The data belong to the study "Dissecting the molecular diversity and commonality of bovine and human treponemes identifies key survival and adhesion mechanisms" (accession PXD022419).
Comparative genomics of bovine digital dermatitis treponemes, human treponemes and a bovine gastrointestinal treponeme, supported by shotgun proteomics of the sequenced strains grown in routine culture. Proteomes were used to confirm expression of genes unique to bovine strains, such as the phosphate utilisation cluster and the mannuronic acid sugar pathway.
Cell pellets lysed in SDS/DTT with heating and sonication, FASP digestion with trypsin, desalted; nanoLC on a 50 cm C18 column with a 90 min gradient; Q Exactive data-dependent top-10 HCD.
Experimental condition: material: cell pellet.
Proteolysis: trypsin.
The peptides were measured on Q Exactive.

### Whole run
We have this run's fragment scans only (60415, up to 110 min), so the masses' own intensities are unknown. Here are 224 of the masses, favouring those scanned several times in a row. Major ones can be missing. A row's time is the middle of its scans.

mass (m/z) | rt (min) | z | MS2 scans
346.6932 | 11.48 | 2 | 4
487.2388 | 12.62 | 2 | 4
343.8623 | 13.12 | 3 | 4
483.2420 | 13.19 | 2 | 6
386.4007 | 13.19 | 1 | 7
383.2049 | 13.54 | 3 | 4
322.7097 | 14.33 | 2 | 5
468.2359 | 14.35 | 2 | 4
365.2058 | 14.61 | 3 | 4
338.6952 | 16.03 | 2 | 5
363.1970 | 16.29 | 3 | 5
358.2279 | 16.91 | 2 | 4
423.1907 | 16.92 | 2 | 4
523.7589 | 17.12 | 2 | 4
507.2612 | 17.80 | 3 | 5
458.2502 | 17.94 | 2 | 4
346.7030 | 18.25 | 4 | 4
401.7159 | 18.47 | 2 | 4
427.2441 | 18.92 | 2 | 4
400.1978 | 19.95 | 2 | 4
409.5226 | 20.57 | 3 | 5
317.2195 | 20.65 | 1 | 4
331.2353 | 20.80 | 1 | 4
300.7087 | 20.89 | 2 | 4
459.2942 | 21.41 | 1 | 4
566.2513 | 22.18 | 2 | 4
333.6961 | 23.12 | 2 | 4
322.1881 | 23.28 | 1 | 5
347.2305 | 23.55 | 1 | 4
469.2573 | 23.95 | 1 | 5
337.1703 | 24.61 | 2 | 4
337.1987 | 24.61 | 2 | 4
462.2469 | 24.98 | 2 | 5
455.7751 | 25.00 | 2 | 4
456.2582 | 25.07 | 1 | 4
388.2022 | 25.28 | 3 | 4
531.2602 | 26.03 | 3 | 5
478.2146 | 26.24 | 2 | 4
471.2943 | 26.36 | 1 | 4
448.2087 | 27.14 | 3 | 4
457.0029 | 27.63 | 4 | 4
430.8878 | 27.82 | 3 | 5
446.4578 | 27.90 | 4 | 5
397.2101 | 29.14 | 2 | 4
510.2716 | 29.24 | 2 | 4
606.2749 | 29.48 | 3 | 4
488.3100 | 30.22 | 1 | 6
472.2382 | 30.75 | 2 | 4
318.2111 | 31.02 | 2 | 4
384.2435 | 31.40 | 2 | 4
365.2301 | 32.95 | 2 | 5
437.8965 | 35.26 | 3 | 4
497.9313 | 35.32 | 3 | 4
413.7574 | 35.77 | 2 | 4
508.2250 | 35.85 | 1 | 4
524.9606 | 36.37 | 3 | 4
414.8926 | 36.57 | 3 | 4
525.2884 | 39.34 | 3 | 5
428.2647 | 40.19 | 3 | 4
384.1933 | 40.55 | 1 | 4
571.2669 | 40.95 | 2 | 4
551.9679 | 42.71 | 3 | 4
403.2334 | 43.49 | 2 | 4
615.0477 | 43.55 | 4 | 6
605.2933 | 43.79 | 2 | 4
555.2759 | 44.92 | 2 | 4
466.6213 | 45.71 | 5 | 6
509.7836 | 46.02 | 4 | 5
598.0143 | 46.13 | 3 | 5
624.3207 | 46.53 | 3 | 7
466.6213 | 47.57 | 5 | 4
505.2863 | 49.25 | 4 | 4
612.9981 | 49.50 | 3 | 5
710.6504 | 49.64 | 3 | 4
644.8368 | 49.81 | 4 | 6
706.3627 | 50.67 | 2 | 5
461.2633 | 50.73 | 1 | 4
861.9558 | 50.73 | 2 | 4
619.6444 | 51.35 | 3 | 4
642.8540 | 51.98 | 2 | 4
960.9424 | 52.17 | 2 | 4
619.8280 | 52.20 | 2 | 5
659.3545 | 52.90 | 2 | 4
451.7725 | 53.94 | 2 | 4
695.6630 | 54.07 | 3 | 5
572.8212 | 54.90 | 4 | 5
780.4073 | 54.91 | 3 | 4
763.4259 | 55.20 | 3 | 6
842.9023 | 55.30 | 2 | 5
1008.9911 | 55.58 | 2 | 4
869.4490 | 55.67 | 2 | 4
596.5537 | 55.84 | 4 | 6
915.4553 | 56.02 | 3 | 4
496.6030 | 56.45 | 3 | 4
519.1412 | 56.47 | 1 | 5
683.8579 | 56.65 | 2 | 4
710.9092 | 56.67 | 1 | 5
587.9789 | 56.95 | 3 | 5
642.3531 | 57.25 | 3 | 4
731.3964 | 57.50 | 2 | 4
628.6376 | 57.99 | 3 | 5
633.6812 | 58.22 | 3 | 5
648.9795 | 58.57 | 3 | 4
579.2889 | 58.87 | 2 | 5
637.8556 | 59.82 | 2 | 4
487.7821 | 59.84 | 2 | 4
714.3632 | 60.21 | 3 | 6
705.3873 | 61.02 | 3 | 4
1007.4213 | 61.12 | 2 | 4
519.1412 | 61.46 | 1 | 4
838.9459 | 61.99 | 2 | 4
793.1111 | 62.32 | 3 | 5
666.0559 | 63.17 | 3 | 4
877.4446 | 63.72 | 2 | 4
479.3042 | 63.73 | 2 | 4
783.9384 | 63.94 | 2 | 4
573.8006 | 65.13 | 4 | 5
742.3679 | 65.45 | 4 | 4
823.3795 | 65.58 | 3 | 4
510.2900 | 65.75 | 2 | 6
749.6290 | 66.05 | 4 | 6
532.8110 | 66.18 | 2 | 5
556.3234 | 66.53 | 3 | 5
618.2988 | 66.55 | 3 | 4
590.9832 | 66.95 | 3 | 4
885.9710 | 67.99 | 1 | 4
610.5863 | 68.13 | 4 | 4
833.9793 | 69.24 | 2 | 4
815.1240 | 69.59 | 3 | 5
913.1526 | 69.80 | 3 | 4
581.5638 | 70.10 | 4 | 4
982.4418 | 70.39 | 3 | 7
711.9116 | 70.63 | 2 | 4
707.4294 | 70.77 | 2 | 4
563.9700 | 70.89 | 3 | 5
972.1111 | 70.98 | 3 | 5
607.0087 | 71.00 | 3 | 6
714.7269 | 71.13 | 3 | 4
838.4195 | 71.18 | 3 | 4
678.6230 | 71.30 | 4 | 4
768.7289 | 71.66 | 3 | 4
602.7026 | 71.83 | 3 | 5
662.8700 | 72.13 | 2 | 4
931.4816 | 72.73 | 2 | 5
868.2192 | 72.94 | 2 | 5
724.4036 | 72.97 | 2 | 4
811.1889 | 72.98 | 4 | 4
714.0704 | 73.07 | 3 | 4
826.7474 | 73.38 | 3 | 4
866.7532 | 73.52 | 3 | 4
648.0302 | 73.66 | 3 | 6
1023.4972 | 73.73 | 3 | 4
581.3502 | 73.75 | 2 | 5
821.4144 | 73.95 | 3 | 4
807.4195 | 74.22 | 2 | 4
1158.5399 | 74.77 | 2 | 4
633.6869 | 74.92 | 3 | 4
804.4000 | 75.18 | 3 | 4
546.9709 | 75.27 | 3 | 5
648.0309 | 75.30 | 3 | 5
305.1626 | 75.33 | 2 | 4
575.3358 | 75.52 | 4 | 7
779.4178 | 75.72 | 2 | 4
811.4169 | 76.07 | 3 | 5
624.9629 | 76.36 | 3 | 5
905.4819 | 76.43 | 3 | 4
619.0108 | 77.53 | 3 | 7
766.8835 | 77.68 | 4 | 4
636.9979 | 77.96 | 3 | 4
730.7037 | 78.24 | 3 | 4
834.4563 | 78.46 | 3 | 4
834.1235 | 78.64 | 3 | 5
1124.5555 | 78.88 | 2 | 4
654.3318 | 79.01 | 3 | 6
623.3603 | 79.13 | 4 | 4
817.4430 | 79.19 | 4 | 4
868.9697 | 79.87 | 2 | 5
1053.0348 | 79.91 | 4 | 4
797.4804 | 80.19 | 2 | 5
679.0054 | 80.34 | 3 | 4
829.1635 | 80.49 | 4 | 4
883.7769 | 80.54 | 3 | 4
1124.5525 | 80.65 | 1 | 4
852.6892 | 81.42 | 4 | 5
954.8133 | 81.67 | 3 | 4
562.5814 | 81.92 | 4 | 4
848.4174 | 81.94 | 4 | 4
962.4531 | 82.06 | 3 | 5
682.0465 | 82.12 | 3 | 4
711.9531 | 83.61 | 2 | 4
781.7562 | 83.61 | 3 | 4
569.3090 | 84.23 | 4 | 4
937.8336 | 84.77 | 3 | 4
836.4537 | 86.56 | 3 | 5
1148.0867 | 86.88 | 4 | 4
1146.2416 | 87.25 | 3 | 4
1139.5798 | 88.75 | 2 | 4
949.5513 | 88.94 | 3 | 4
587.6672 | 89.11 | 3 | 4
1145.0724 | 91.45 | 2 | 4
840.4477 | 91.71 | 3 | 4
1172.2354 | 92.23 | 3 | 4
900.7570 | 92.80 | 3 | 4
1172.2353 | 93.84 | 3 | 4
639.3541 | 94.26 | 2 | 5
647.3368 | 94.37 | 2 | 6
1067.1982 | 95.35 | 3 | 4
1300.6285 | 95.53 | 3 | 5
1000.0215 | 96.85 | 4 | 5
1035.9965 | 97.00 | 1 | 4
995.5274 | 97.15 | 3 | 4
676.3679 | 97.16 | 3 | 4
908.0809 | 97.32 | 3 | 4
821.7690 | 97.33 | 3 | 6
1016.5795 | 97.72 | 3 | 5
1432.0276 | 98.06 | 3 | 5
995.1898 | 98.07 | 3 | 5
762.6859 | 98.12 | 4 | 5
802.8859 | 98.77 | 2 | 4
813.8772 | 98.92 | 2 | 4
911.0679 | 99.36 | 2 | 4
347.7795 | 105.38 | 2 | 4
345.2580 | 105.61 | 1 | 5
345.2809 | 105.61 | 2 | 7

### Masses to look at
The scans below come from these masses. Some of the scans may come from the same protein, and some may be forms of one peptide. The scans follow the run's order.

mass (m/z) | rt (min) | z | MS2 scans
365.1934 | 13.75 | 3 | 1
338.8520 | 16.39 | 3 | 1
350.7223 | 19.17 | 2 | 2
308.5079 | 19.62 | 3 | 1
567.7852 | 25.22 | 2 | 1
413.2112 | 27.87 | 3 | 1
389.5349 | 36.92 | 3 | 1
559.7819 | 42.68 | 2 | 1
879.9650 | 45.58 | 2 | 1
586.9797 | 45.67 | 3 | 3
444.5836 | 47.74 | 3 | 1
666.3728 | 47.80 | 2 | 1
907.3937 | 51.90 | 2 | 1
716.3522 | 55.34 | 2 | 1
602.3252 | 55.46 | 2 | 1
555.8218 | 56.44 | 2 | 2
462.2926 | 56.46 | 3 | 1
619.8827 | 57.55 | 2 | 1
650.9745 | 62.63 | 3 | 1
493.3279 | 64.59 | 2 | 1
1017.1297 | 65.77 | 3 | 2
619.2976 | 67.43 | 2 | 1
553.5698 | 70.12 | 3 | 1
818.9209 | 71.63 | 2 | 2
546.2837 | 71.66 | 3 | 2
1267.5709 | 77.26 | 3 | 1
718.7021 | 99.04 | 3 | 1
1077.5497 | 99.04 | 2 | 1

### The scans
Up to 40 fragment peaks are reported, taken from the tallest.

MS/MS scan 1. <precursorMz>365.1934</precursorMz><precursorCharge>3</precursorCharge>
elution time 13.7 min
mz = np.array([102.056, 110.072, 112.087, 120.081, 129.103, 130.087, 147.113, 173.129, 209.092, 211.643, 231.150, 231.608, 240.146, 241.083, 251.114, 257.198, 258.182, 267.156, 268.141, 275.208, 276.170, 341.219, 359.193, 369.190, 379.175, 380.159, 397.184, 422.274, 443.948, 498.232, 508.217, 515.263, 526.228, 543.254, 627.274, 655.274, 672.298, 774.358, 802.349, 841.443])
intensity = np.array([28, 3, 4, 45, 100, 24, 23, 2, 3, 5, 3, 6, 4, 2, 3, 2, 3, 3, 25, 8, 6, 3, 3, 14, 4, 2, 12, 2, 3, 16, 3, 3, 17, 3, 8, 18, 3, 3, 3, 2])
Assigned peaks: y1 (147.113), y2 (275.208), y3 (422.274), y3++ (211.643), b4 (543.254), b5 (672.298), y1-H2O (129.103), y1-NH3 (130.087), y2-H2O (257.198), y2-NH3 (258.182), b2-H2O (267.156), b2-NH3 (268.141), b3-NH3 (397.184), b4-NH3 (526.228), b5-NH3 (655.274), prec-H2O+++ (359.193), internal-FK (276.170), imm. E (102.056), imm. R-NH3 (112.087), imm. F (120.081)
Top hit: QREEEFKK
Reliability: near certain
Source protein: Tryptophanase (tnaA, A0A0B7GVV4, Treponema phagedenis)

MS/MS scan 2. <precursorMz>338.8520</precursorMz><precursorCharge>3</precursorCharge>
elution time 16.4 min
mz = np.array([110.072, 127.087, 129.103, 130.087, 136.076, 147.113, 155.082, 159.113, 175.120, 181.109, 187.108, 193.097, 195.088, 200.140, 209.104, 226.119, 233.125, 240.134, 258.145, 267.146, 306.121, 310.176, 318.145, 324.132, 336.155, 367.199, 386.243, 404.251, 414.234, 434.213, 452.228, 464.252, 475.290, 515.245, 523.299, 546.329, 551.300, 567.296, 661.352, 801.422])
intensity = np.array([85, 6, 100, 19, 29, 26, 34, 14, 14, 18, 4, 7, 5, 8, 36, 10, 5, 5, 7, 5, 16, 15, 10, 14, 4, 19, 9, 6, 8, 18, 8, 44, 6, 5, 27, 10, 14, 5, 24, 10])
Assigned peaks: y1 (147.113), y2 (310.176), y3 (367.199), y4 (464.252), b2 (209.104), b3 (324.132), b4 (452.228), b5 (551.300), y1-H2O (129.103), y1-NH3 (130.087), b3-H2O (306.121), b4-H2O (434.213), b5-H2O++ (267.146), a2 (181.109), a5 (523.299), internal-PG-CO (127.087), internal-PG (155.082), internal-PGY (318.145), internal-ADKV (414.234), imm. H (110.072), imm. Y (136.076)
Top hit: HADKVPGYK
Reliability: near certain
Source protein: Tryptophanase (tnaA, A0A0B7GVV4, Treponema phagedenis)

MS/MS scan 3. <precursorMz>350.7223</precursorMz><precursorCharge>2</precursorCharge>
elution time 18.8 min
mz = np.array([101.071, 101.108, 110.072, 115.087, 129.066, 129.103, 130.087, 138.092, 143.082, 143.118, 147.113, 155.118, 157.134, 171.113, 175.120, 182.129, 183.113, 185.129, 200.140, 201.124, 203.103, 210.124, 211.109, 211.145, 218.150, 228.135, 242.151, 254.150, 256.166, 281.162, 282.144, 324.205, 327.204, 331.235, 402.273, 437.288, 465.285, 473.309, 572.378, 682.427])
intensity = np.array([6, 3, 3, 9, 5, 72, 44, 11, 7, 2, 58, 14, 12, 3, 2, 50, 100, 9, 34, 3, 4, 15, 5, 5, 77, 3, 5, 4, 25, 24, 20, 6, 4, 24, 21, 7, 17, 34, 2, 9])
Assigned peaks: y1 (147.113), y2 (218.150), y3 (331.235), y4 (402.273), y5 (473.309), y6 (572.378), b2 (228.135), y1-H2O (129.103), y1-NH3 (130.087), y2-NH3 (201.124), b2-H2O (210.124), b2-NH3 (211.109), b3-H2O (281.162), b3-NH3 (282.144), b5-H2O (465.285), a1 (101.071), a2 (200.140), internal-AA-CO (115.087), internal-AA (143.082), internal-VA-CO (143.118), internal-AI-CO (157.134), internal-VA (171.113), internal-AI (185.129), internal-VAA (242.151), internal-AAI (256.166), internal-AAIA (327.204), imm. K (101.108)
Top hit: QVAAIAK
Reliability: near certain
Source protein: Tryptophanase (tnaA, A0A0B7GVV4, Treponema phagedenis)

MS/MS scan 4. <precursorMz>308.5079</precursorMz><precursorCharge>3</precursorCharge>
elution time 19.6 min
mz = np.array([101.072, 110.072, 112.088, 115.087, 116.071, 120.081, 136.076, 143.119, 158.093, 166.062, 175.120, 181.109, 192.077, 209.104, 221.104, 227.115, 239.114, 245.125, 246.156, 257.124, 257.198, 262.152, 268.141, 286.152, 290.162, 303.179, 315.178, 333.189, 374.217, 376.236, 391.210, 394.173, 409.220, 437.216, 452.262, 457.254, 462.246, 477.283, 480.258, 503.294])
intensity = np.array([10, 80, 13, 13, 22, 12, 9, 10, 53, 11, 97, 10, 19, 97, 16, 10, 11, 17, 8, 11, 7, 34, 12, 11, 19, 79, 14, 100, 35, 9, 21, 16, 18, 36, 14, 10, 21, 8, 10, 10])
Assigned peaks: y1 (175.120), y2 (246.156), y3 (303.179), y4 (374.217), b2 (209.104), b4 (437.216), y1-NH3 (158.093), y3-NH3 (286.152), b3-H2O (290.162), a2 (181.109), a4 (409.220), imm. H (110.072), imm. R-NH3 (112.088)
Top hit: AHVELAGAR
Reliability: likely
Alternative assignments: AHVEIAGAR, long shot
Source protein: Tryptophanase (tnaA, A0A0B7GVV4, Treponema phagedenis)

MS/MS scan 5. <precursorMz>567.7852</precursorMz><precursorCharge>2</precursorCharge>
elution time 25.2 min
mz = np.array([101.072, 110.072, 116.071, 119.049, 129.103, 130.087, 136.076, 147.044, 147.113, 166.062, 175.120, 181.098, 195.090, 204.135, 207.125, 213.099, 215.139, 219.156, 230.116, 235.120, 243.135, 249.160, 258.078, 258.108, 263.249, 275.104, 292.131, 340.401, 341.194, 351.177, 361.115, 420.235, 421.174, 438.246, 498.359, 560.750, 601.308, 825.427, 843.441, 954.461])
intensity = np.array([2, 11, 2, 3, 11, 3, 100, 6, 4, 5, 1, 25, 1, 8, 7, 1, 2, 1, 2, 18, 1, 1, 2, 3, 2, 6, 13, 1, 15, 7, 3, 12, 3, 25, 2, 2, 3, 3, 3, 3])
Assigned peaks: y1 (147.113), y2 (204.135), y3 (341.194), y4 (438.246), y5 (601.308), y7 (843.441), b2 (292.131), b3 (421.174), y1-H2O (129.103), y1-NH3 (130.087), y4-H2O (420.235), y7-H2O (825.427), y8-NH3 (954.461), b2-NH3 (275.104), internal-HG (195.090), internal-PH-CO (207.125), internal-EL-CO (215.139), internal-QE-CO (230.116), internal-PH (235.120), internal-EL (243.135), internal-QE (258.108), imm. Q (101.072), imm. H (110.072), imm. Y (136.076)
Top hit: YQELYPHGK
Reliability: near certain
Source protein: Cyclic nucleotide-binding domain protein (FUT82_12820, A0A0B7H2L8, Treponema phagedenis)

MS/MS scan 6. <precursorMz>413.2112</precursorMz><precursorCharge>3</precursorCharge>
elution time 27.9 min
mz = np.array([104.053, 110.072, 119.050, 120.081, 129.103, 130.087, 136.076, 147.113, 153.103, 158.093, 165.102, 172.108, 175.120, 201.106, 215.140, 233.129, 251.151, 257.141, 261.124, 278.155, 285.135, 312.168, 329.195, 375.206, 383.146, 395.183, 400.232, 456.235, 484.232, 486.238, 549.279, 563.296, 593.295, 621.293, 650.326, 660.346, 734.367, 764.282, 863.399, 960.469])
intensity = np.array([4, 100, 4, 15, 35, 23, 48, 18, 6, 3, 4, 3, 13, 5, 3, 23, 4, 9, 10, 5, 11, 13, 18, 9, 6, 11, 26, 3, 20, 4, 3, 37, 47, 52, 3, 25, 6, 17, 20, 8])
Assigned peaks: y1 (147.113), y2 (278.155), y3 (375.206), b2 (285.135), b4 (484.232), b5 (621.293), b6 (734.367), b8 (960.469), y1-H2O (129.103), y1-NH3 (130.087), y2-NH3 (261.124), y4-H2O (486.238), b3-H2O (395.183), a2 (257.141), a4 (456.235), a5 (593.295), internal-HL (251.151), imm. M (104.053), imm. H (110.072), imm. F (120.081)
Top hit: HFQAHLEPMK
Reliability: near certain
Source protein: Tryptophanase (tnaA, A0A0B7GVV4, Treponema phagedenis)
Apparently also in the isolation window: YPYAPGR (2+, m/z 412.21): y1 (175.120), y3 (329.195), y4 (400.232), y5 (563.296), y6 (660.346)

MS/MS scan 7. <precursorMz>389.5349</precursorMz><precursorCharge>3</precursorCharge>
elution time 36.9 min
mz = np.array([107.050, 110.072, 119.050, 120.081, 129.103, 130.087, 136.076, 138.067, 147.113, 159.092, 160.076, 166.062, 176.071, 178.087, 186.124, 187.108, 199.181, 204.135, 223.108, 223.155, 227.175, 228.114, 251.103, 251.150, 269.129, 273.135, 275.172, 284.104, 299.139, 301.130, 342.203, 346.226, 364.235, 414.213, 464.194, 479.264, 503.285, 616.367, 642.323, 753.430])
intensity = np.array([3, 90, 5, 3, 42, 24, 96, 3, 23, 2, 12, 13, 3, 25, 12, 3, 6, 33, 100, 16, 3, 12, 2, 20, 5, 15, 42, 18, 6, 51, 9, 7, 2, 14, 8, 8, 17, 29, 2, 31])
Assigned peaks: y1 (147.113), y2 (204.135), y3 (275.172), y5 (503.285), y6 (616.367), y7 (753.430), b2 (251.103), y1-H2O (129.103), y1-NH3 (130.087), y2-H2O (186.124), y2-NH3 (187.108), a2 (223.108), internal-LI-CO (199.181), internal-HL-CO (223.155), internal-LI (227.175), internal-HL (251.150), internal-YH-CO (273.135), internal-YH (301.130), internal-LID (342.203), internal-HLI (364.235), internal-YHL (414.213), internal-YYH (464.194), internal-HLID (479.264), imm. H (110.072), imm. Y (136.076)
Top hit: SYYHLIDAGK
Reliability: near certain
Source protein: Tryptophanase (tnaA, A0A0B7GVV4, Treponema phagedenis)

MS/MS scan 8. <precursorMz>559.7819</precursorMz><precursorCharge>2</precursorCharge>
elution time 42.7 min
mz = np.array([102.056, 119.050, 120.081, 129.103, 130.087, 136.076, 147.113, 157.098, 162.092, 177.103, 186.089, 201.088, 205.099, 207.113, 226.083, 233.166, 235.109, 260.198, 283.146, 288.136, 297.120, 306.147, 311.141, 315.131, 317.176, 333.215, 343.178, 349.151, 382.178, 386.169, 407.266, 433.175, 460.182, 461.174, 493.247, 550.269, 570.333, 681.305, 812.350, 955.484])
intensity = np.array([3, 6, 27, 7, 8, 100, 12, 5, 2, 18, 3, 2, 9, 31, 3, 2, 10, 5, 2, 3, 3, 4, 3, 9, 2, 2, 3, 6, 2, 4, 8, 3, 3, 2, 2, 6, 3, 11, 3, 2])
Assigned peaks: y1 (147.113), y2 (260.198), y3 (407.266), y4 (570.333), y8 (955.484), b2 (235.109), y1-H2O (129.103), y1-NH3 (130.087), b4-H2O (460.182), a2 (207.113), internal-NA (186.089), internal-AE (201.088), internal-YF-CO (283.146), internal-AEN-H2O (297.120), internal-YF (311.141), internal-AEN (315.131), internal-NAY (349.151), internal-AYF (382.178), internal-AENA (386.169), imm. E (102.056), imm. F (120.081), imm. Y (136.076)
Top hit: YAENAYFIK
Reliability: near certain
Source protein: Tryptophanase (tnaA, A0A0B7GVV4, Treponema phagedenis)
Apparently also in the isolation window: GFTMMGC(cam)SVK (2+, m/z 559.25): b2 (205.099), b3 (306.147), y3 (333.215), y4 (493.247), y5 (550.269), y6 (681.305), y7 (812.350)

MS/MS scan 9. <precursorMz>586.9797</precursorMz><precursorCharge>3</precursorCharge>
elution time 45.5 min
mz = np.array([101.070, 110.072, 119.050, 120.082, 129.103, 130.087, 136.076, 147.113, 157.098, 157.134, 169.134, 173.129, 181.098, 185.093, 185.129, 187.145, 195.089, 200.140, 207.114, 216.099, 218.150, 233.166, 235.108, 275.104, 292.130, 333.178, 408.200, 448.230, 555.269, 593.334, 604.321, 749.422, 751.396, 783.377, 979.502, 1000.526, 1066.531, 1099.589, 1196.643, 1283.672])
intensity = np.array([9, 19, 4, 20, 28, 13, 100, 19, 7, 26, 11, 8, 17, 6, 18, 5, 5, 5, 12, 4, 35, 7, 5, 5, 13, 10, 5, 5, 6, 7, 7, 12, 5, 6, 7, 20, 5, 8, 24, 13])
Assigned peaks: y1 (147.113), y2 (218.150), y3 (333.178), y5 (593.334), y7 (749.422), y10 (1000.526), y11 (1099.589), y12 (1196.643), y13 (1283.672), b2 (185.129), y1-H2O (129.103), y1-NH3 (130.087), y2-H2O (200.140), a2 (157.134), internal-VG (157.098), internal-SP (185.093), internal-GH (195.089), internal-AY-CO (207.114), internal-QS (216.099), internal-AY (235.108), internal-YQ (292.130), internal-PVGGH (448.230), imm. Q (101.070), imm. H (110.072), imm. F (120.082), imm. Y (136.076)
Top hit: IAYQSPVGGHGVFIDAK
Reliability: near certain
Source protein: Tryptophanase (tnaA, A0A0B7GVV4, Treponema phagedenis)

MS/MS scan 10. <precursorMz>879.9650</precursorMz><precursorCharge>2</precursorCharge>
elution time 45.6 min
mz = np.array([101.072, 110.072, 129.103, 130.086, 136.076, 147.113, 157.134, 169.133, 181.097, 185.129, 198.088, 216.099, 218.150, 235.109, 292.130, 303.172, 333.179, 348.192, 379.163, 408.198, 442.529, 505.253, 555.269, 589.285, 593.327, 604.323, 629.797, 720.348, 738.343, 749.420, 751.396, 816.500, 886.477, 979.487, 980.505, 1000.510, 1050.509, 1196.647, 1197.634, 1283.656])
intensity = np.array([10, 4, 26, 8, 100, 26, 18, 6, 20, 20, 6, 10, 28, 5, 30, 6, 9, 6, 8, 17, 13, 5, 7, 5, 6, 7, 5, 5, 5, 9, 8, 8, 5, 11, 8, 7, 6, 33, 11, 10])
The same neutral mass as scan 9, in a different charge state and at about the same time. Recurring here: scan 9's b2, y1, y2, y3, y5, y7 and y12.
Assigned peaks: y1 (147.113), y2 (218.150), y3 (333.179), y5 (593.327), y7 (749.420), y8 (886.477), y12 (1196.647), b2 (185.129), b3 (348.192), y1-H2O (129.103), y1-NH3 (130.086), b11-NH3 (1050.509), a2 (157.134), internal-QS-H2O (198.088), internal-QS (216.099), internal-AY (235.109), internal-YQ (292.130), internal-YQS (379.163), internal-PVGGHG (505.253), imm. Q (101.072), imm. H (110.072), imm. Y (136.076)
Top hit: IAYQSPVGGHGVFIDAK
Reliability: near certain
Source protein: Tryptophanase (tnaA, A0A0B7GVV4, Treponema phagedenis)

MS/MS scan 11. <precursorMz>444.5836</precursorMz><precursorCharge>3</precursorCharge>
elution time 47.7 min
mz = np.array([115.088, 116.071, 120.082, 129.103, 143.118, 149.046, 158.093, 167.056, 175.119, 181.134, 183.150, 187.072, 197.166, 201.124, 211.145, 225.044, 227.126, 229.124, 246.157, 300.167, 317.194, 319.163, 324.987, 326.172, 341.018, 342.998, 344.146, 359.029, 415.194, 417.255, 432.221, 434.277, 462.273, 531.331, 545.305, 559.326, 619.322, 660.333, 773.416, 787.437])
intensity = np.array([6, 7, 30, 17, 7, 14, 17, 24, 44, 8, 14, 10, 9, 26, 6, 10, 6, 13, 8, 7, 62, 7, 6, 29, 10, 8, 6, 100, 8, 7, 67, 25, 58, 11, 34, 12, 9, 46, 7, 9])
Assigned peaks: y1 (175.119), y2 (246.157), y3 (317.194), y4 (432.221), y5 (545.305), y6 (660.333), y7 (773.416), b4 (462.273), b5 (559.326), b7 (787.437), y1-NH3 (158.093), y3-NH3 (300.167), y4-NH3 (415.194), a4 (434.277), a5 (531.331), internal-IP-CO (183.150), internal-DA (187.072), internal-IP (211.145), internal-PLD (326.172), internal-DID (344.146)
Top hit: KYGIPLDIDAAR
Reliability: near certain
Source protein: Tryptophanase (tnaA, A0A0B7GVV4, Treponema phagedenis)

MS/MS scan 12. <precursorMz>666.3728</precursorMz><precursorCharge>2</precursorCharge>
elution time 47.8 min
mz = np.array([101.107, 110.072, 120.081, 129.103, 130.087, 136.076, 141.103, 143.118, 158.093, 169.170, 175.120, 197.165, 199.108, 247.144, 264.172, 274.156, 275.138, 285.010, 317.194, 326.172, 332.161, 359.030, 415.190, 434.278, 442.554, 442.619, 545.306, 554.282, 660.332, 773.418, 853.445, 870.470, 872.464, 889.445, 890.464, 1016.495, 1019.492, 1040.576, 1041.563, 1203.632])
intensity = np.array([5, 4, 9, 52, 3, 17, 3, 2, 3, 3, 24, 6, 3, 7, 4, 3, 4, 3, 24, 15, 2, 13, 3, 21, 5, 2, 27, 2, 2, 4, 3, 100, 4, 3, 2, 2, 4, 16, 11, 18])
Same neutral mass as scan 11, at another charge and at about the same time. Shared peaks include scan 11's y1, y3, y5, y6 and y7.
Assigned peaks: y1 (175.120), y3 (317.194), y5 (545.306), y6 (660.332), y7 (773.418), y8 (870.470), y10 (1040.576), y11 (1203.632), y1-NH3 (158.093), y4-NH3 (415.190), y8-NH3 (853.445), b2-H2O (274.156), b2-NH3 (275.138), b3-NH3 (332.161), a1 (101.107), a2 (264.172), internal-PLD (326.172), internal-PLDID (554.282), imm. Y (136.076)
Top hit: KYGIPLDIDAAR
Reliability: near certain
Source protein: Tryptophanase (tnaA, A0A0B7GVV4, Treponema phagedenis)

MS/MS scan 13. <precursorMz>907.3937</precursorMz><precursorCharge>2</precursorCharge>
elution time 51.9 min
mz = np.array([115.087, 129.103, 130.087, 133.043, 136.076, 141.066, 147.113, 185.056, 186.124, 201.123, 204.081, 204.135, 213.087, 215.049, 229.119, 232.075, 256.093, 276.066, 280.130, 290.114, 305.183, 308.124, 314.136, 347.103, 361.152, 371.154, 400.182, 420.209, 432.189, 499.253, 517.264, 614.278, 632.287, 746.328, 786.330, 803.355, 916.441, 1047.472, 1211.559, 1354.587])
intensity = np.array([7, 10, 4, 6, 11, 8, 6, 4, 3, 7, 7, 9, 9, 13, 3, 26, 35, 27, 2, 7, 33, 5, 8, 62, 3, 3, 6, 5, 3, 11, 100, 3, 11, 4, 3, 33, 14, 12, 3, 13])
Assigned peaks: y1 (147.113), y2 (204.135), y3 (305.183), y4 (420.209), y5 (517.264), y6 (632.287), y7 (746.328), y8 (803.355), y9 (916.441), y10 (1047.472), y13 (1354.587), b2 (232.075), b3 (347.103), y1-H2O (129.103), y1-NH3 (130.087), y2-H2O (186.124), y5-H2O (499.253), y6-H2O (614.278), y8-NH3 (786.330), a2 (204.081), internal-DI-CO (201.123), internal-DP (213.087), internal-DI (229.119), internal-C(cam)D (276.066), internal-GSY-H2O (290.114), internal-GSY (308.124), internal-PDT (314.136), internal-PDTG (371.154), internal-LGND (400.182), imm. C(cam) (133.043), imm. Y (136.076)
Top hit: AC(cam)DIGSYMLGNDPDTGK
Reliability: near certain
Source protein: Tryptophanase (tnaA, A0A0B7GVV4, Treponema phagedenis)

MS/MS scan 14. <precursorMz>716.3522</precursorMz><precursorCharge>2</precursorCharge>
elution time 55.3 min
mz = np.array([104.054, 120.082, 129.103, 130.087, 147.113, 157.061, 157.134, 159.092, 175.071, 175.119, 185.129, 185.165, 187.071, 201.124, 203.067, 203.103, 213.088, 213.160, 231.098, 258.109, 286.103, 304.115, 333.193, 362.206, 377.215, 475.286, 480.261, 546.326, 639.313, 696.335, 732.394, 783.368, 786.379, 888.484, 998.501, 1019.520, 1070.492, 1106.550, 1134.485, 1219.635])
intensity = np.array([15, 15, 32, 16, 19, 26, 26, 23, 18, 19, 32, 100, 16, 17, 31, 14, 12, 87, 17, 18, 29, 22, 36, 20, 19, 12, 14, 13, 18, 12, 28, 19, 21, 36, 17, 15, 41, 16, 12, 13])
Assigned peaks: y1 (175.119), y3 (377.215), y5 (639.313), y6 (786.379), y9 (1134.485), b2 (185.129), y9-CH4SO (1070.492), a2 (157.134), imm. M (104.054), imm. F (120.082)
Top hit: IAISNM(ox)FFDTTR
Reliability: near certain
Source protein: Tryptophanase (tnaA, A0A0B7GVV4, Treponema phagedenis)
Apparently also in the isolation window: IVLSMGVGEALTNK (2+, m/z 716.40): y1 (147.113), b2 (213.160), y3 (362.206), y4 (475.286), y5 (546.326), y7 (732.394), y9 (888.484), y10 (1019.520), y11 (1106.550), y12 (1219.635)

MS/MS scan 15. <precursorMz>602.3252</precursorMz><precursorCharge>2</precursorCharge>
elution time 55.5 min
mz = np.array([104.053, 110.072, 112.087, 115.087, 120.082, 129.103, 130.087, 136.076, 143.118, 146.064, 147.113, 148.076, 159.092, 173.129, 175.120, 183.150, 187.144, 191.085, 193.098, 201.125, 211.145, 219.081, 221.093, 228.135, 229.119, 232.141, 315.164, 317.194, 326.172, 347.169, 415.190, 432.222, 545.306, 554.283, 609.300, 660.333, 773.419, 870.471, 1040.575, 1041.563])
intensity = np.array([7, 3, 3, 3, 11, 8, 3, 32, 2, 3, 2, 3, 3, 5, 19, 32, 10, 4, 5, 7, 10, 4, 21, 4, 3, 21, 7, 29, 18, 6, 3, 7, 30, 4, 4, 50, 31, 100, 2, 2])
Against scan 11, the neutral mass is about 128.09 Da lighter. Shared peaks include scan 11's y1, y3, y4, y5, y6 and y7.
Assigned peaks: y1 (175.120), y3 (317.194), y4 (432.222), y5 (545.306), y6 (660.333), y7 (773.419), y8 (870.471), y10 (1040.575), b2 (221.093), a2 (193.098), internal-IP-CO (183.150), internal-LD-CO (201.125), internal-IP (211.145), internal-LD (229.119), internal-PLD (326.172), internal-PLDID (554.283), imm. R-NH3 (112.087), imm. Y (136.076)
Top hit: YGIPLDIDAAR
Reliability: near certain
Source protein: Tryptophanase (tnaA, A0A0B7GVV4, Treponema phagedenis)

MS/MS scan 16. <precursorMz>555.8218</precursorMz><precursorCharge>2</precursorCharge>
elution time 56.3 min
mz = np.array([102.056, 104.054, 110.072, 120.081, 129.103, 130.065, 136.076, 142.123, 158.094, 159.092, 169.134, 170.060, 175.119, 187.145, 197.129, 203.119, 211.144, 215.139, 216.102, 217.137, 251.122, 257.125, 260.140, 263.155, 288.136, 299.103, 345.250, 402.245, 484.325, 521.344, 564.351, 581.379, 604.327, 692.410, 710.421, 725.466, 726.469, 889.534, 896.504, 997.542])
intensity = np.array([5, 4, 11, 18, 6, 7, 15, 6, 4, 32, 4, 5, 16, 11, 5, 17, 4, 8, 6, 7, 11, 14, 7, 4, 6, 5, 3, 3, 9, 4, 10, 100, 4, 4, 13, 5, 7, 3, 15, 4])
Assigned peaks: y1 (175.119), y4 (484.325), y5 (581.379), y6 (710.421), y7 (896.504), y8 (997.542), b2 (215.139), y1-NH3 (158.094), y5-NH3 (564.351), y6-H2O (692.410), b2-H2O (197.129), a2 (187.145), internal-TW-CO (260.140), internal-TW (288.136), imm. E (102.056), imm. W (159.092)
Top hit: ITWEPPVLR
Reliability: near certain
Source protein: Tryptophanase (tnaA, A0A0B7GVV4, Treponema phagedenis)

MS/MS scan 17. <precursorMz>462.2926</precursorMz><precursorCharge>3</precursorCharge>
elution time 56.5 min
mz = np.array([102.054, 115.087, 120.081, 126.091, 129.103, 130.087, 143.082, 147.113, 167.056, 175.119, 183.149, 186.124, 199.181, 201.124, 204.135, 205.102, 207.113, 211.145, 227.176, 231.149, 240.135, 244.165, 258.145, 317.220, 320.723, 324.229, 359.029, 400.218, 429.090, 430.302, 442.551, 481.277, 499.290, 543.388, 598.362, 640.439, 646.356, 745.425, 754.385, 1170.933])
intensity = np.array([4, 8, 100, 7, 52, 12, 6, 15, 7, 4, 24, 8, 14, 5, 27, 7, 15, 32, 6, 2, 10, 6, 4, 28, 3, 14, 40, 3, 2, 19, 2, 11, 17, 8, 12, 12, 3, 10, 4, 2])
Assigned peaks: y1 (147.113), y2 (204.135), y3 (317.220), y4 (430.302), y5 (543.388), y6 (640.439), y6++ (320.723), b2 (143.082), b4 (400.218), b5 (499.290), b6 (598.362), b7 (745.425), y1-H2O (129.103), y1-NH3 (130.087), y2-H2O (186.124), b5-H2O (481.277), a2 (115.087), internal-PL-CO (183.149), internal-LI-CO (199.181), internal-PL (211.145), internal-LI (227.176), internal-EK-H2O (240.135), internal-EK (258.145), internal-PLI (324.229), imm. E (102.054), imm. F (120.081)
Top hit: AAEKVVFPLILGK
Reliability: near certain
Source protein: Tryptophanase (tnaA, A0A0B7GVV4, Treponema phagedenis)

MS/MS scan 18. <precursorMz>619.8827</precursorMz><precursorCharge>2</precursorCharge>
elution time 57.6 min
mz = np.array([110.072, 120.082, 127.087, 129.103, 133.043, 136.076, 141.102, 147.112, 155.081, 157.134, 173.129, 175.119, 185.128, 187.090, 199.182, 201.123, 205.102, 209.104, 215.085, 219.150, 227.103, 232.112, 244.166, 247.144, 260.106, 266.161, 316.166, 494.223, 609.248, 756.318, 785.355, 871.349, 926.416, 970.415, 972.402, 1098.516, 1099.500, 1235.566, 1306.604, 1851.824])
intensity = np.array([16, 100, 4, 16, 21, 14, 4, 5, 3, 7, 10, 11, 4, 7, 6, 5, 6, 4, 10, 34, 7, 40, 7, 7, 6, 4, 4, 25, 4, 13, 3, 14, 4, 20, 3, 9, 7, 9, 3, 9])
Assigned peaks: y1 (147.112), y2 (244.166), b2 (185.128), y1-H2O (129.103), a2 (157.134)
Top hit: ALLM(ox)AGPLLVPK
Reliability: very likely
Source protein: Cyclic nucleotide-binding domain protein (FUT82_12820, A0A0B7H2L8, Treponema phagedenis)
Apparently also in the isolation window: FVC(cam)VDGPEFDAHKVDFDGMMR (4+, m/z 618.78): y1 (175.119), b2 (247.144), y4 (494.223), y5 (609.248), y6 (756.318), y7 (871.349), y8 (970.415), y10 (1235.566), y11 (1306.604), y16 (1851.824)

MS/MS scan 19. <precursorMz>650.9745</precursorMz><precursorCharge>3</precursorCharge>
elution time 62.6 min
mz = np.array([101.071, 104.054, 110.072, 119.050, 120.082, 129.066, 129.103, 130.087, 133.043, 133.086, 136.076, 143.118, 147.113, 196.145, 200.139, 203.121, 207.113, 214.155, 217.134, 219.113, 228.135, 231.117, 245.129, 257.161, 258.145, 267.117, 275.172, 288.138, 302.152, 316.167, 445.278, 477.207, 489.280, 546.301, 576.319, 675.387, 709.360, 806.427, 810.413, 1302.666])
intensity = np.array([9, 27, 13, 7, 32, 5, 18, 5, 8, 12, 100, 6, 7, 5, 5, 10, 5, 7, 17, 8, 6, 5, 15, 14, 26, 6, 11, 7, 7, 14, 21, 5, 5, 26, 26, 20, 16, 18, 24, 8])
Assigned peaks: y5 (489.280), y6 (546.301), y7 (709.360), y8 (810.413), y3-NH3 (302.152), internal-GGL (228.135), internal-GLS (258.145), imm. F (120.082), imm. C(cam) (133.043), imm. Y (136.076)
Top hit: GNC(cam)ISYEGFITYGGLSGR
Reliability: toss-up
Source protein: Tryptophanase (tnaA, A0A0B7GVV4, Treponema phagedenis), if the peptide is right
Apparently also in the isolation window: QIHDLNKENNLPFAYMVMGIQK (4+, m/z 651.59): y1 (147.113), y2 (275.172), y4 (445.278), y5 (576.319), y6 (675.387), y7 (806.427)

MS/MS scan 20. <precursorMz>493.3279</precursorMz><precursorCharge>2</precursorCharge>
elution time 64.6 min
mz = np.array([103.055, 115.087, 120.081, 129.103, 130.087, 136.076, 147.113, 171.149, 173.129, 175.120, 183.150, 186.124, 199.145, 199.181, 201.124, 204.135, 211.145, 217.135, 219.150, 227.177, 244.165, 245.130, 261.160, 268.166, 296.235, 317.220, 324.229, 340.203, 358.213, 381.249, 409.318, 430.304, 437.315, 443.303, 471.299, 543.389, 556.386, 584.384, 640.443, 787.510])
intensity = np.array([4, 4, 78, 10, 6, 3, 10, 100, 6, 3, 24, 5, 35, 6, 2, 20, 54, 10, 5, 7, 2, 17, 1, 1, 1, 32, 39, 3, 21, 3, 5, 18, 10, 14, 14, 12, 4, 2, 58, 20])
Relative to scan 17, this peptide measures about 399.21 Da lighter. Shared peaks include scan 17's y1, y2, y3, y4, y5 and y6. Shifted by that mass: that scan's b6 to 199.145 (b2 here).
Assigned peaks: y1 (147.113), y2 (204.135), y3 (317.220), y4 (430.304), y5 (543.389), y6 (640.443), y7 (787.510), b2 (199.145), y1-H2O (129.103), y1-NH3 (130.087), y2-H2O (186.124), a2 (171.149), internal-PL-CO (183.150), internal-LI-CO (199.181), internal-PL (211.145), internal-FP-CO (217.135), internal-LI (227.177), internal-FP (245.130), internal-PLI (324.229), internal-FPL (358.213), internal-PLIL (437.315), internal-FPLI (471.299), imm. F (120.081)
Top hit: VVFPLILGK
Reliability: near certain
Source protein: Tryptophanase (tnaA, A0A0B7GVV4, Treponema phagedenis)

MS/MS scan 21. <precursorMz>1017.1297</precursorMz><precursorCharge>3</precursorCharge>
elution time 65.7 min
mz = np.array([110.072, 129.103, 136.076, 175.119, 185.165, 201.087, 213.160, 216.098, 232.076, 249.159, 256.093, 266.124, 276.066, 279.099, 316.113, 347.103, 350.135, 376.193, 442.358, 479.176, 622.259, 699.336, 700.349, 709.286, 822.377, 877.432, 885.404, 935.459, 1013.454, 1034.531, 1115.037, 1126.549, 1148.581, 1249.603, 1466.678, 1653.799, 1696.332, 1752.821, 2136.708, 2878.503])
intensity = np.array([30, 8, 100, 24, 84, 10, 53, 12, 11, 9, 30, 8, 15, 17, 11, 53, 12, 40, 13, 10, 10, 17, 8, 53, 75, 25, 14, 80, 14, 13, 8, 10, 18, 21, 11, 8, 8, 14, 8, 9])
Against scan 13, this peptide measures about 1235.59 Da heavier. Shared peaks include that scan's b2 and b3. Shifted by that mass: that scan's y5 to 1752.821 (y15 here).
Assigned peaks: y1 (175.119), y5 (699.336), y7 (885.404), y8 (1013.454), y9 (1126.549), y15 (1752.821), b2 (232.076), b3 (347.103), imm. Y (136.076)
Top hit: AC(cam)DIGSYMLGNDPDTGKQLQADFEFTR
Reliability: very likely
Source protein: Tryptophanase (tnaA, A0A0B7GVV4, Treponema phagedenis)
Apparently also in the isolation window: VLYDAEISQIHQSVTDTNVILSMDNSR (3+, m/z 1016.84): b2 (213.160), y3 (376.193), y5 (622.259), y6 (709.286), y7 (822.377), y8 (935.459), y9 (1034.531)

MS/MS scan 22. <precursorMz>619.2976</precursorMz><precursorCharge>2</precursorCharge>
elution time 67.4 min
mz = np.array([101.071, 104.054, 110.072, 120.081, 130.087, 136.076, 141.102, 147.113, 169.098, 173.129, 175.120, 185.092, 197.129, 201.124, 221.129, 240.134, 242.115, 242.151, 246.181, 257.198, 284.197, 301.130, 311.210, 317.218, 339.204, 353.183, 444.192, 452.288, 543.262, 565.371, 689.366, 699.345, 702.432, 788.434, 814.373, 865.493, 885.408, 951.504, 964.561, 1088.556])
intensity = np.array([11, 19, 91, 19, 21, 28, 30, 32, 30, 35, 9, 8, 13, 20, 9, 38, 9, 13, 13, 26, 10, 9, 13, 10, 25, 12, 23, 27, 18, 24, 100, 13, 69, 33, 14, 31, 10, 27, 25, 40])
Against scan 21, the neutral mass is about 1811.79 Da lighter. Recurring here: that scan's y1, y5 and y7.
Assigned peaks: y1 (175.120), y5 (699.345), y6 (814.373), y7 (885.408), b3 (353.183), a2 (197.129), imm. Q (101.071), imm. F (120.081)
Top hit: (pyro)-QLQADFEFTR
Reliability: very likely
Source protein: Tryptophanase (tnaA, A0A0B7GVV4, Treponema phagedenis)
Apparently also in the isolation window: LSPAAVLLHYVPSGMAVK (3+, m/z 618.35): y1 (147.113), b2 (201.124), y2 (246.181), y3 (317.218), y7 (689.366), y8 (788.434), y10 (1088.556)

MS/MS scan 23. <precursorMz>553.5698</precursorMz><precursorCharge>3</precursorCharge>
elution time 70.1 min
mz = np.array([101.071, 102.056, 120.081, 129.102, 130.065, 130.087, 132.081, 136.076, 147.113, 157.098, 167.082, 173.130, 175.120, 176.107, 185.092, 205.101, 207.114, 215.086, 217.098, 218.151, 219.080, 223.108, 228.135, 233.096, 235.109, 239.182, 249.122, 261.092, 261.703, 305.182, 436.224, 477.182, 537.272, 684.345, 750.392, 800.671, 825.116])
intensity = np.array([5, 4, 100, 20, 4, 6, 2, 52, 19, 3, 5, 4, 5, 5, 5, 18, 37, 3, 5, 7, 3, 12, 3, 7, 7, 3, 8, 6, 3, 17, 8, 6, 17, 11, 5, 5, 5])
Assigned peaks: y1 (147.113), y2 (218.151), y3 (305.182), y4 (436.224), y5 (537.272), y6 (684.345), b2 (261.092), y1-H2O (129.102), y1-NH3 (130.087), b4-H2O (477.182), a1 (102.056), a2 (233.096), internal-FS-CO (207.114), internal-FS-H2O (217.098), internal-MS (219.080), internal-FS (235.109), internal-FT (249.122), imm. F (120.081), imm. Y (136.076)
Top hit: EMFSYADMFTMSAK
Reliability: near certain
Source protein: Tryptophanase (tnaA, A0A0B7GVV4, Treponema phagedenis)

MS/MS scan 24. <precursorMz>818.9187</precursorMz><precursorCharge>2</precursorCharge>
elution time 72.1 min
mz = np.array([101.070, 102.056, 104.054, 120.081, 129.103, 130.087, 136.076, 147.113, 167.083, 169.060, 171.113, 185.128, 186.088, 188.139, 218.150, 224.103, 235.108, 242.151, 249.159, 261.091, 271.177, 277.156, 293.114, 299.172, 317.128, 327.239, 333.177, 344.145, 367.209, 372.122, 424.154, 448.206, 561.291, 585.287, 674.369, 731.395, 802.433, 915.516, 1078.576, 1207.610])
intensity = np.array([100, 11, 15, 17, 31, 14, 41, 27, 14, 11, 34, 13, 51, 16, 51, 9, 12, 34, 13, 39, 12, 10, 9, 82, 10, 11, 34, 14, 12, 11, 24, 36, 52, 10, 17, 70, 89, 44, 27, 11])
Assigned peaks: y1 (147.113), y2 (218.150), y3 (333.177), y4 (448.206), y5 (561.291), y6 (674.369), y7 (731.395), y8 (802.433), y9 (915.516), y10 (1078.576), b2 (171.113), b3 (299.172), y1-H2O (129.103), y1-NH3 (130.087), a3 (271.177), internal-LA (185.128), internal-GQ (186.088), internal-LAG (242.151), internal-YL-CO (249.159), internal-ME (261.091), internal-YL (277.156), internal-EY (293.114), internal-GQM (317.128), internal-LDD (344.145), internal-MEY (424.154), imm. Q (101.070), imm. E (102.056), imm. M (104.054), imm. Y (136.076)
Top hit: IGQMEYLAGLLDDAK
Reliability: near certain
Source protein: Tryptophanase (tnaA, A0A0B7GVV4, Treponema phagedenis)

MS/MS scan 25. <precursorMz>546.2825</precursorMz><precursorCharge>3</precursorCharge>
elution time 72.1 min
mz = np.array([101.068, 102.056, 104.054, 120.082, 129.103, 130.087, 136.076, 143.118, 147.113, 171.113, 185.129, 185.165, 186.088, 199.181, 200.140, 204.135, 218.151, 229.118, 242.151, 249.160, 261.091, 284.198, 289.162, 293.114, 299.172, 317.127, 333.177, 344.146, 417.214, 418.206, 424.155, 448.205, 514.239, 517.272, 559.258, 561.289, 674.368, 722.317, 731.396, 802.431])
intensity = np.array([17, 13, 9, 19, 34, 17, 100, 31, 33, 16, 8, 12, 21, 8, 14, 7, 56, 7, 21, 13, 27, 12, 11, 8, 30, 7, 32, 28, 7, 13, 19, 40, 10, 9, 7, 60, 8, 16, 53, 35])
Same neutral mass as scan 24, at another charge and at about the same time. Shared peaks include scan 24's y1, y2, y3, y4, y5, y6, y7 and y8.
Assigned peaks: y1 (147.113), y2 (218.151), y3 (333.177), y4 (448.205), y5 (561.289), y6 (674.368), y7 (731.396), y8 (802.431), b2 (171.113), b3 (299.172), b5 (559.258), b6 (722.317), y1-H2O (129.103), y1-NH3 (130.087), y2-H2O (200.140), a2 (143.118), internal-LA (185.129), internal-GQ (186.088), internal-LD (229.118), internal-LAG (242.151), internal-ME (261.091), internal-GLL (284.198), internal-EY (293.114), internal-GQM (317.127), internal-LDD (344.146), internal-MEY (424.155), imm. E (102.056), imm. M (104.054), imm. Y (136.076)
Top hit: IGQMEYLAGLLDDAK
Reliability: near certain
Source protein: Tryptophanase (tnaA, A0A0B7GVV4, Treponema phagedenis)

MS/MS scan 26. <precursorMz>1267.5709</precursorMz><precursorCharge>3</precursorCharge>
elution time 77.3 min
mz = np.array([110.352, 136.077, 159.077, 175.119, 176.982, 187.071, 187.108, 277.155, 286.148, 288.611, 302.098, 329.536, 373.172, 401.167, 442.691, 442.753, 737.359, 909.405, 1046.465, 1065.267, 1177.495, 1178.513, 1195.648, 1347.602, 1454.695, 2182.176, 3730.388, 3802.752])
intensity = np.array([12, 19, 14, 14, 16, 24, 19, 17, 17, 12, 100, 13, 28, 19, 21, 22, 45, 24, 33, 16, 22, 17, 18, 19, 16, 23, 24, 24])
Assigned peaks: y1 (175.119), y7 (737.359), y9 (909.405), y10 (1046.465), y11 (1177.495), y13 (1347.602), b2 (187.071), b3 (302.098), b4 (401.167), y3-NH3 (286.148), a2 (159.077), a4 (373.172), internal-YI (277.155), imm. Y (136.077)
Top hit: GEDVYIDLLTDSGTNAMSADQWAGIMHGDEAYAGAR
Reliability: very likely
Source protein: Tryptophanase (tnaA, A0A0B7GVV4, Treponema phagedenis)

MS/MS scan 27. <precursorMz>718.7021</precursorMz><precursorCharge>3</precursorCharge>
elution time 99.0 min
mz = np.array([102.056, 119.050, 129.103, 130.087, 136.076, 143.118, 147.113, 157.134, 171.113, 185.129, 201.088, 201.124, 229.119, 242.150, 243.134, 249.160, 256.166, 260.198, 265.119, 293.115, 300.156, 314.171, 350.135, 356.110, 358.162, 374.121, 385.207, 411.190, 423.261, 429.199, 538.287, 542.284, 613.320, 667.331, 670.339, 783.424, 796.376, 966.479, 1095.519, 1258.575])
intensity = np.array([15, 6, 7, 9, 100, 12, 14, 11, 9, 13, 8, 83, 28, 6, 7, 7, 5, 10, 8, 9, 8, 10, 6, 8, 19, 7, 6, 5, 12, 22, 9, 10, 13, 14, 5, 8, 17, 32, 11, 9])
Assigned peaks: y1 (147.113), y2 (260.198), y3 (423.261), y4 (538.287), y5 (667.331), y6 (796.376), y8 (966.479), y9 (1095.519), b2 (229.119), b3 (358.162), b4 (429.199), b5 (542.284), b6 (613.320), b8 (783.424), y1-H2O (129.103), y1-NH3 (130.087), b4-H2O (411.190), a2 (201.124), internal-IG-CO (143.118), internal-AL-CO (157.134), internal-IG (171.113), internal-AL (185.129), internal-EA (201.088), internal-AIG (242.150), internal-LE (243.134), internal-ALA (256.166), internal-YE-CO (265.119), internal-YE (293.115), internal-EGL (300.156), internal-LEA (314.171), internal-YEG (350.135), internal-EED-H2O (356.110), internal-EED (374.121), internal-EALA (385.207), imm. E (102.056), imm. Y (136.076)
Top hit: DLEALAIGLYEGLEEDYLK
Reliability: near certain
Source protein: Tryptophanase (tnaA, A0A0B7GVV4, Treponema phagedenis)

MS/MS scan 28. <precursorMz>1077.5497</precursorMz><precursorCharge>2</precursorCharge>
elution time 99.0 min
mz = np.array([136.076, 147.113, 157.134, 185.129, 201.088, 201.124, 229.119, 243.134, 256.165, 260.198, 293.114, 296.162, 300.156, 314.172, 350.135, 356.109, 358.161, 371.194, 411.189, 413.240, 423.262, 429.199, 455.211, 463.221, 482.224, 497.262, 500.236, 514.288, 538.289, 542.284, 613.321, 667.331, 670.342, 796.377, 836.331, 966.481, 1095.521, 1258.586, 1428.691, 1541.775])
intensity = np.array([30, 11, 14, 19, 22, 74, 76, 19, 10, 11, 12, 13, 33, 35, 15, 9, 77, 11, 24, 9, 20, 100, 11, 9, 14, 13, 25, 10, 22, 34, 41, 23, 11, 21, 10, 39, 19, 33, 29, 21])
The same neutral mass as scan 27, in a different charge state and at about the same time. The peaks in common include scan 27's y1, y2, y3, y4, y5, y6, y8 and y9.
Assigned peaks: y1 (147.113), y2 (260.198), y3 (423.262), y4 (538.289), y5 (667.331), y6 (796.377), y8 (966.481), y9 (1095.521), y10 (1258.586), y12 (1428.691), y13 (1541.775), b2 (229.119), b3 (358.161), b4 (429.199), b5 (542.284), b6 (613.321), b4-H2O (411.189), a2 (201.124), a5 (514.288), internal-AL-CO (157.134), internal-AL (185.129), internal-EA (201.088), internal-LE (243.134), internal-ALA (256.165), internal-YE (293.114), internal-LEA-H2O (296.162), internal-EGL (300.156), internal-LEA (314.172), internal-YEG (350.135), internal-GLYE (463.221), imm. Y (136.076)
Top hit: DLEALAIGLYEGLEEDYLK
Reliability: near certain
Source protein: Tryptophanase (tnaA, A0A0B7GVV4, Treponema phagedenis)

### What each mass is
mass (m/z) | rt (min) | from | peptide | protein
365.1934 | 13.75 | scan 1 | QREEEFKK | tnaA
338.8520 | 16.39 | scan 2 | HADKVPGYK | tnaA
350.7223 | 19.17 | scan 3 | QVAAIAK | tnaA
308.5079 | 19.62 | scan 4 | AHVELAGAR (I or L uncertain) | tnaA
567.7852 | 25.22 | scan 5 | YQELYPHGK | Cyclic nucleotide-binding domain protein (A0A0B7H2L8)
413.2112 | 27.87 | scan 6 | HFQAHLEPMK | tnaA
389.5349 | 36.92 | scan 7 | SYYHLIDAGK | tnaA
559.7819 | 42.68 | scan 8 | YAENAYFIK | tnaA
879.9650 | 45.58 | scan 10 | IAYQSPVGGHGVFIDAK | tnaA
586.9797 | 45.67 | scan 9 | IAYQSPVGGHGVFIDAK | tnaA
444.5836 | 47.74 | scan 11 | KYGIPLDIDAAR | tnaA
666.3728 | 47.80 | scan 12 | KYGIPLDIDAAR | tnaA
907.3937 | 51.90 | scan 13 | AC(cam)DIGSYMLGNDPDTGK | tnaA
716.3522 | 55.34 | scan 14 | IAISNM(ox)FFDTTR | tnaA
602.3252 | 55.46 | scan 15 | YGIPLDIDAAR | tnaA
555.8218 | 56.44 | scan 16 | ITWEPPVLR | tnaA
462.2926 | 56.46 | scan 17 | AAEKVVFPLILGK | tnaA
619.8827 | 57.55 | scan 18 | ALLM(ox)AGPLLVPK | Cyclic nucleotide-binding domain protein (A0A0B7H2L8)
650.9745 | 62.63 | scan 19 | GNC(cam)ISYEGFITYGGLSGR (uncertain) | tnaA, if the peptide is right
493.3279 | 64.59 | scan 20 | VVFPLILGK | tnaA
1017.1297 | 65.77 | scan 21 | AC(cam)DIGSYMLGNDPDTGKQLQADFEFTR | tnaA
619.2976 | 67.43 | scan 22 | (pyro)-QLQADFEFTR | tnaA
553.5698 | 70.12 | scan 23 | EMFSYADMFTMSAK | tnaA
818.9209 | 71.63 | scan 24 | IGQMEYLAGLLDDAK | tnaA
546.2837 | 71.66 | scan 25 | IGQMEYLAGLLDDAK | tnaA
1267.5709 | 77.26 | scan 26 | GEDVYIDLLTDSGTNAMSADQWAGIMHGDEAYAGAR | tnaA
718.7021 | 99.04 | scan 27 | DLEALAIGLYEGLEEDYLK | tnaA
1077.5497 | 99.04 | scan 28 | DLEALAIGLYEGLEEDYLK | tnaA

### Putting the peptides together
- Scans 1, 2, 3, 4, 6, 7, 8, 9, 10, 11, 12, 13, 14, 15, 16, 17, 20, 21, 22, 23, 24, 25, 26, 27 and 28: 21 peptides of Tryptophanase (tnaA, A0A0B7GVV4, Treponema phagedenis). These scans cover residues 41-86, 102-114, 117-137, 200-235, 244-257, 300-318, 321-352, 380-406 and 432-459 of its 459 residues. Scan 19 may belong here too.
- Scans 5 and 18: 2 peptides of Cyclic nucleotide-binding domain protein (FUT82_12820, A0A0B7H2L8, Treponema phagedenis). These scans cover residues 153-161 and 307-318 of its 332 residues.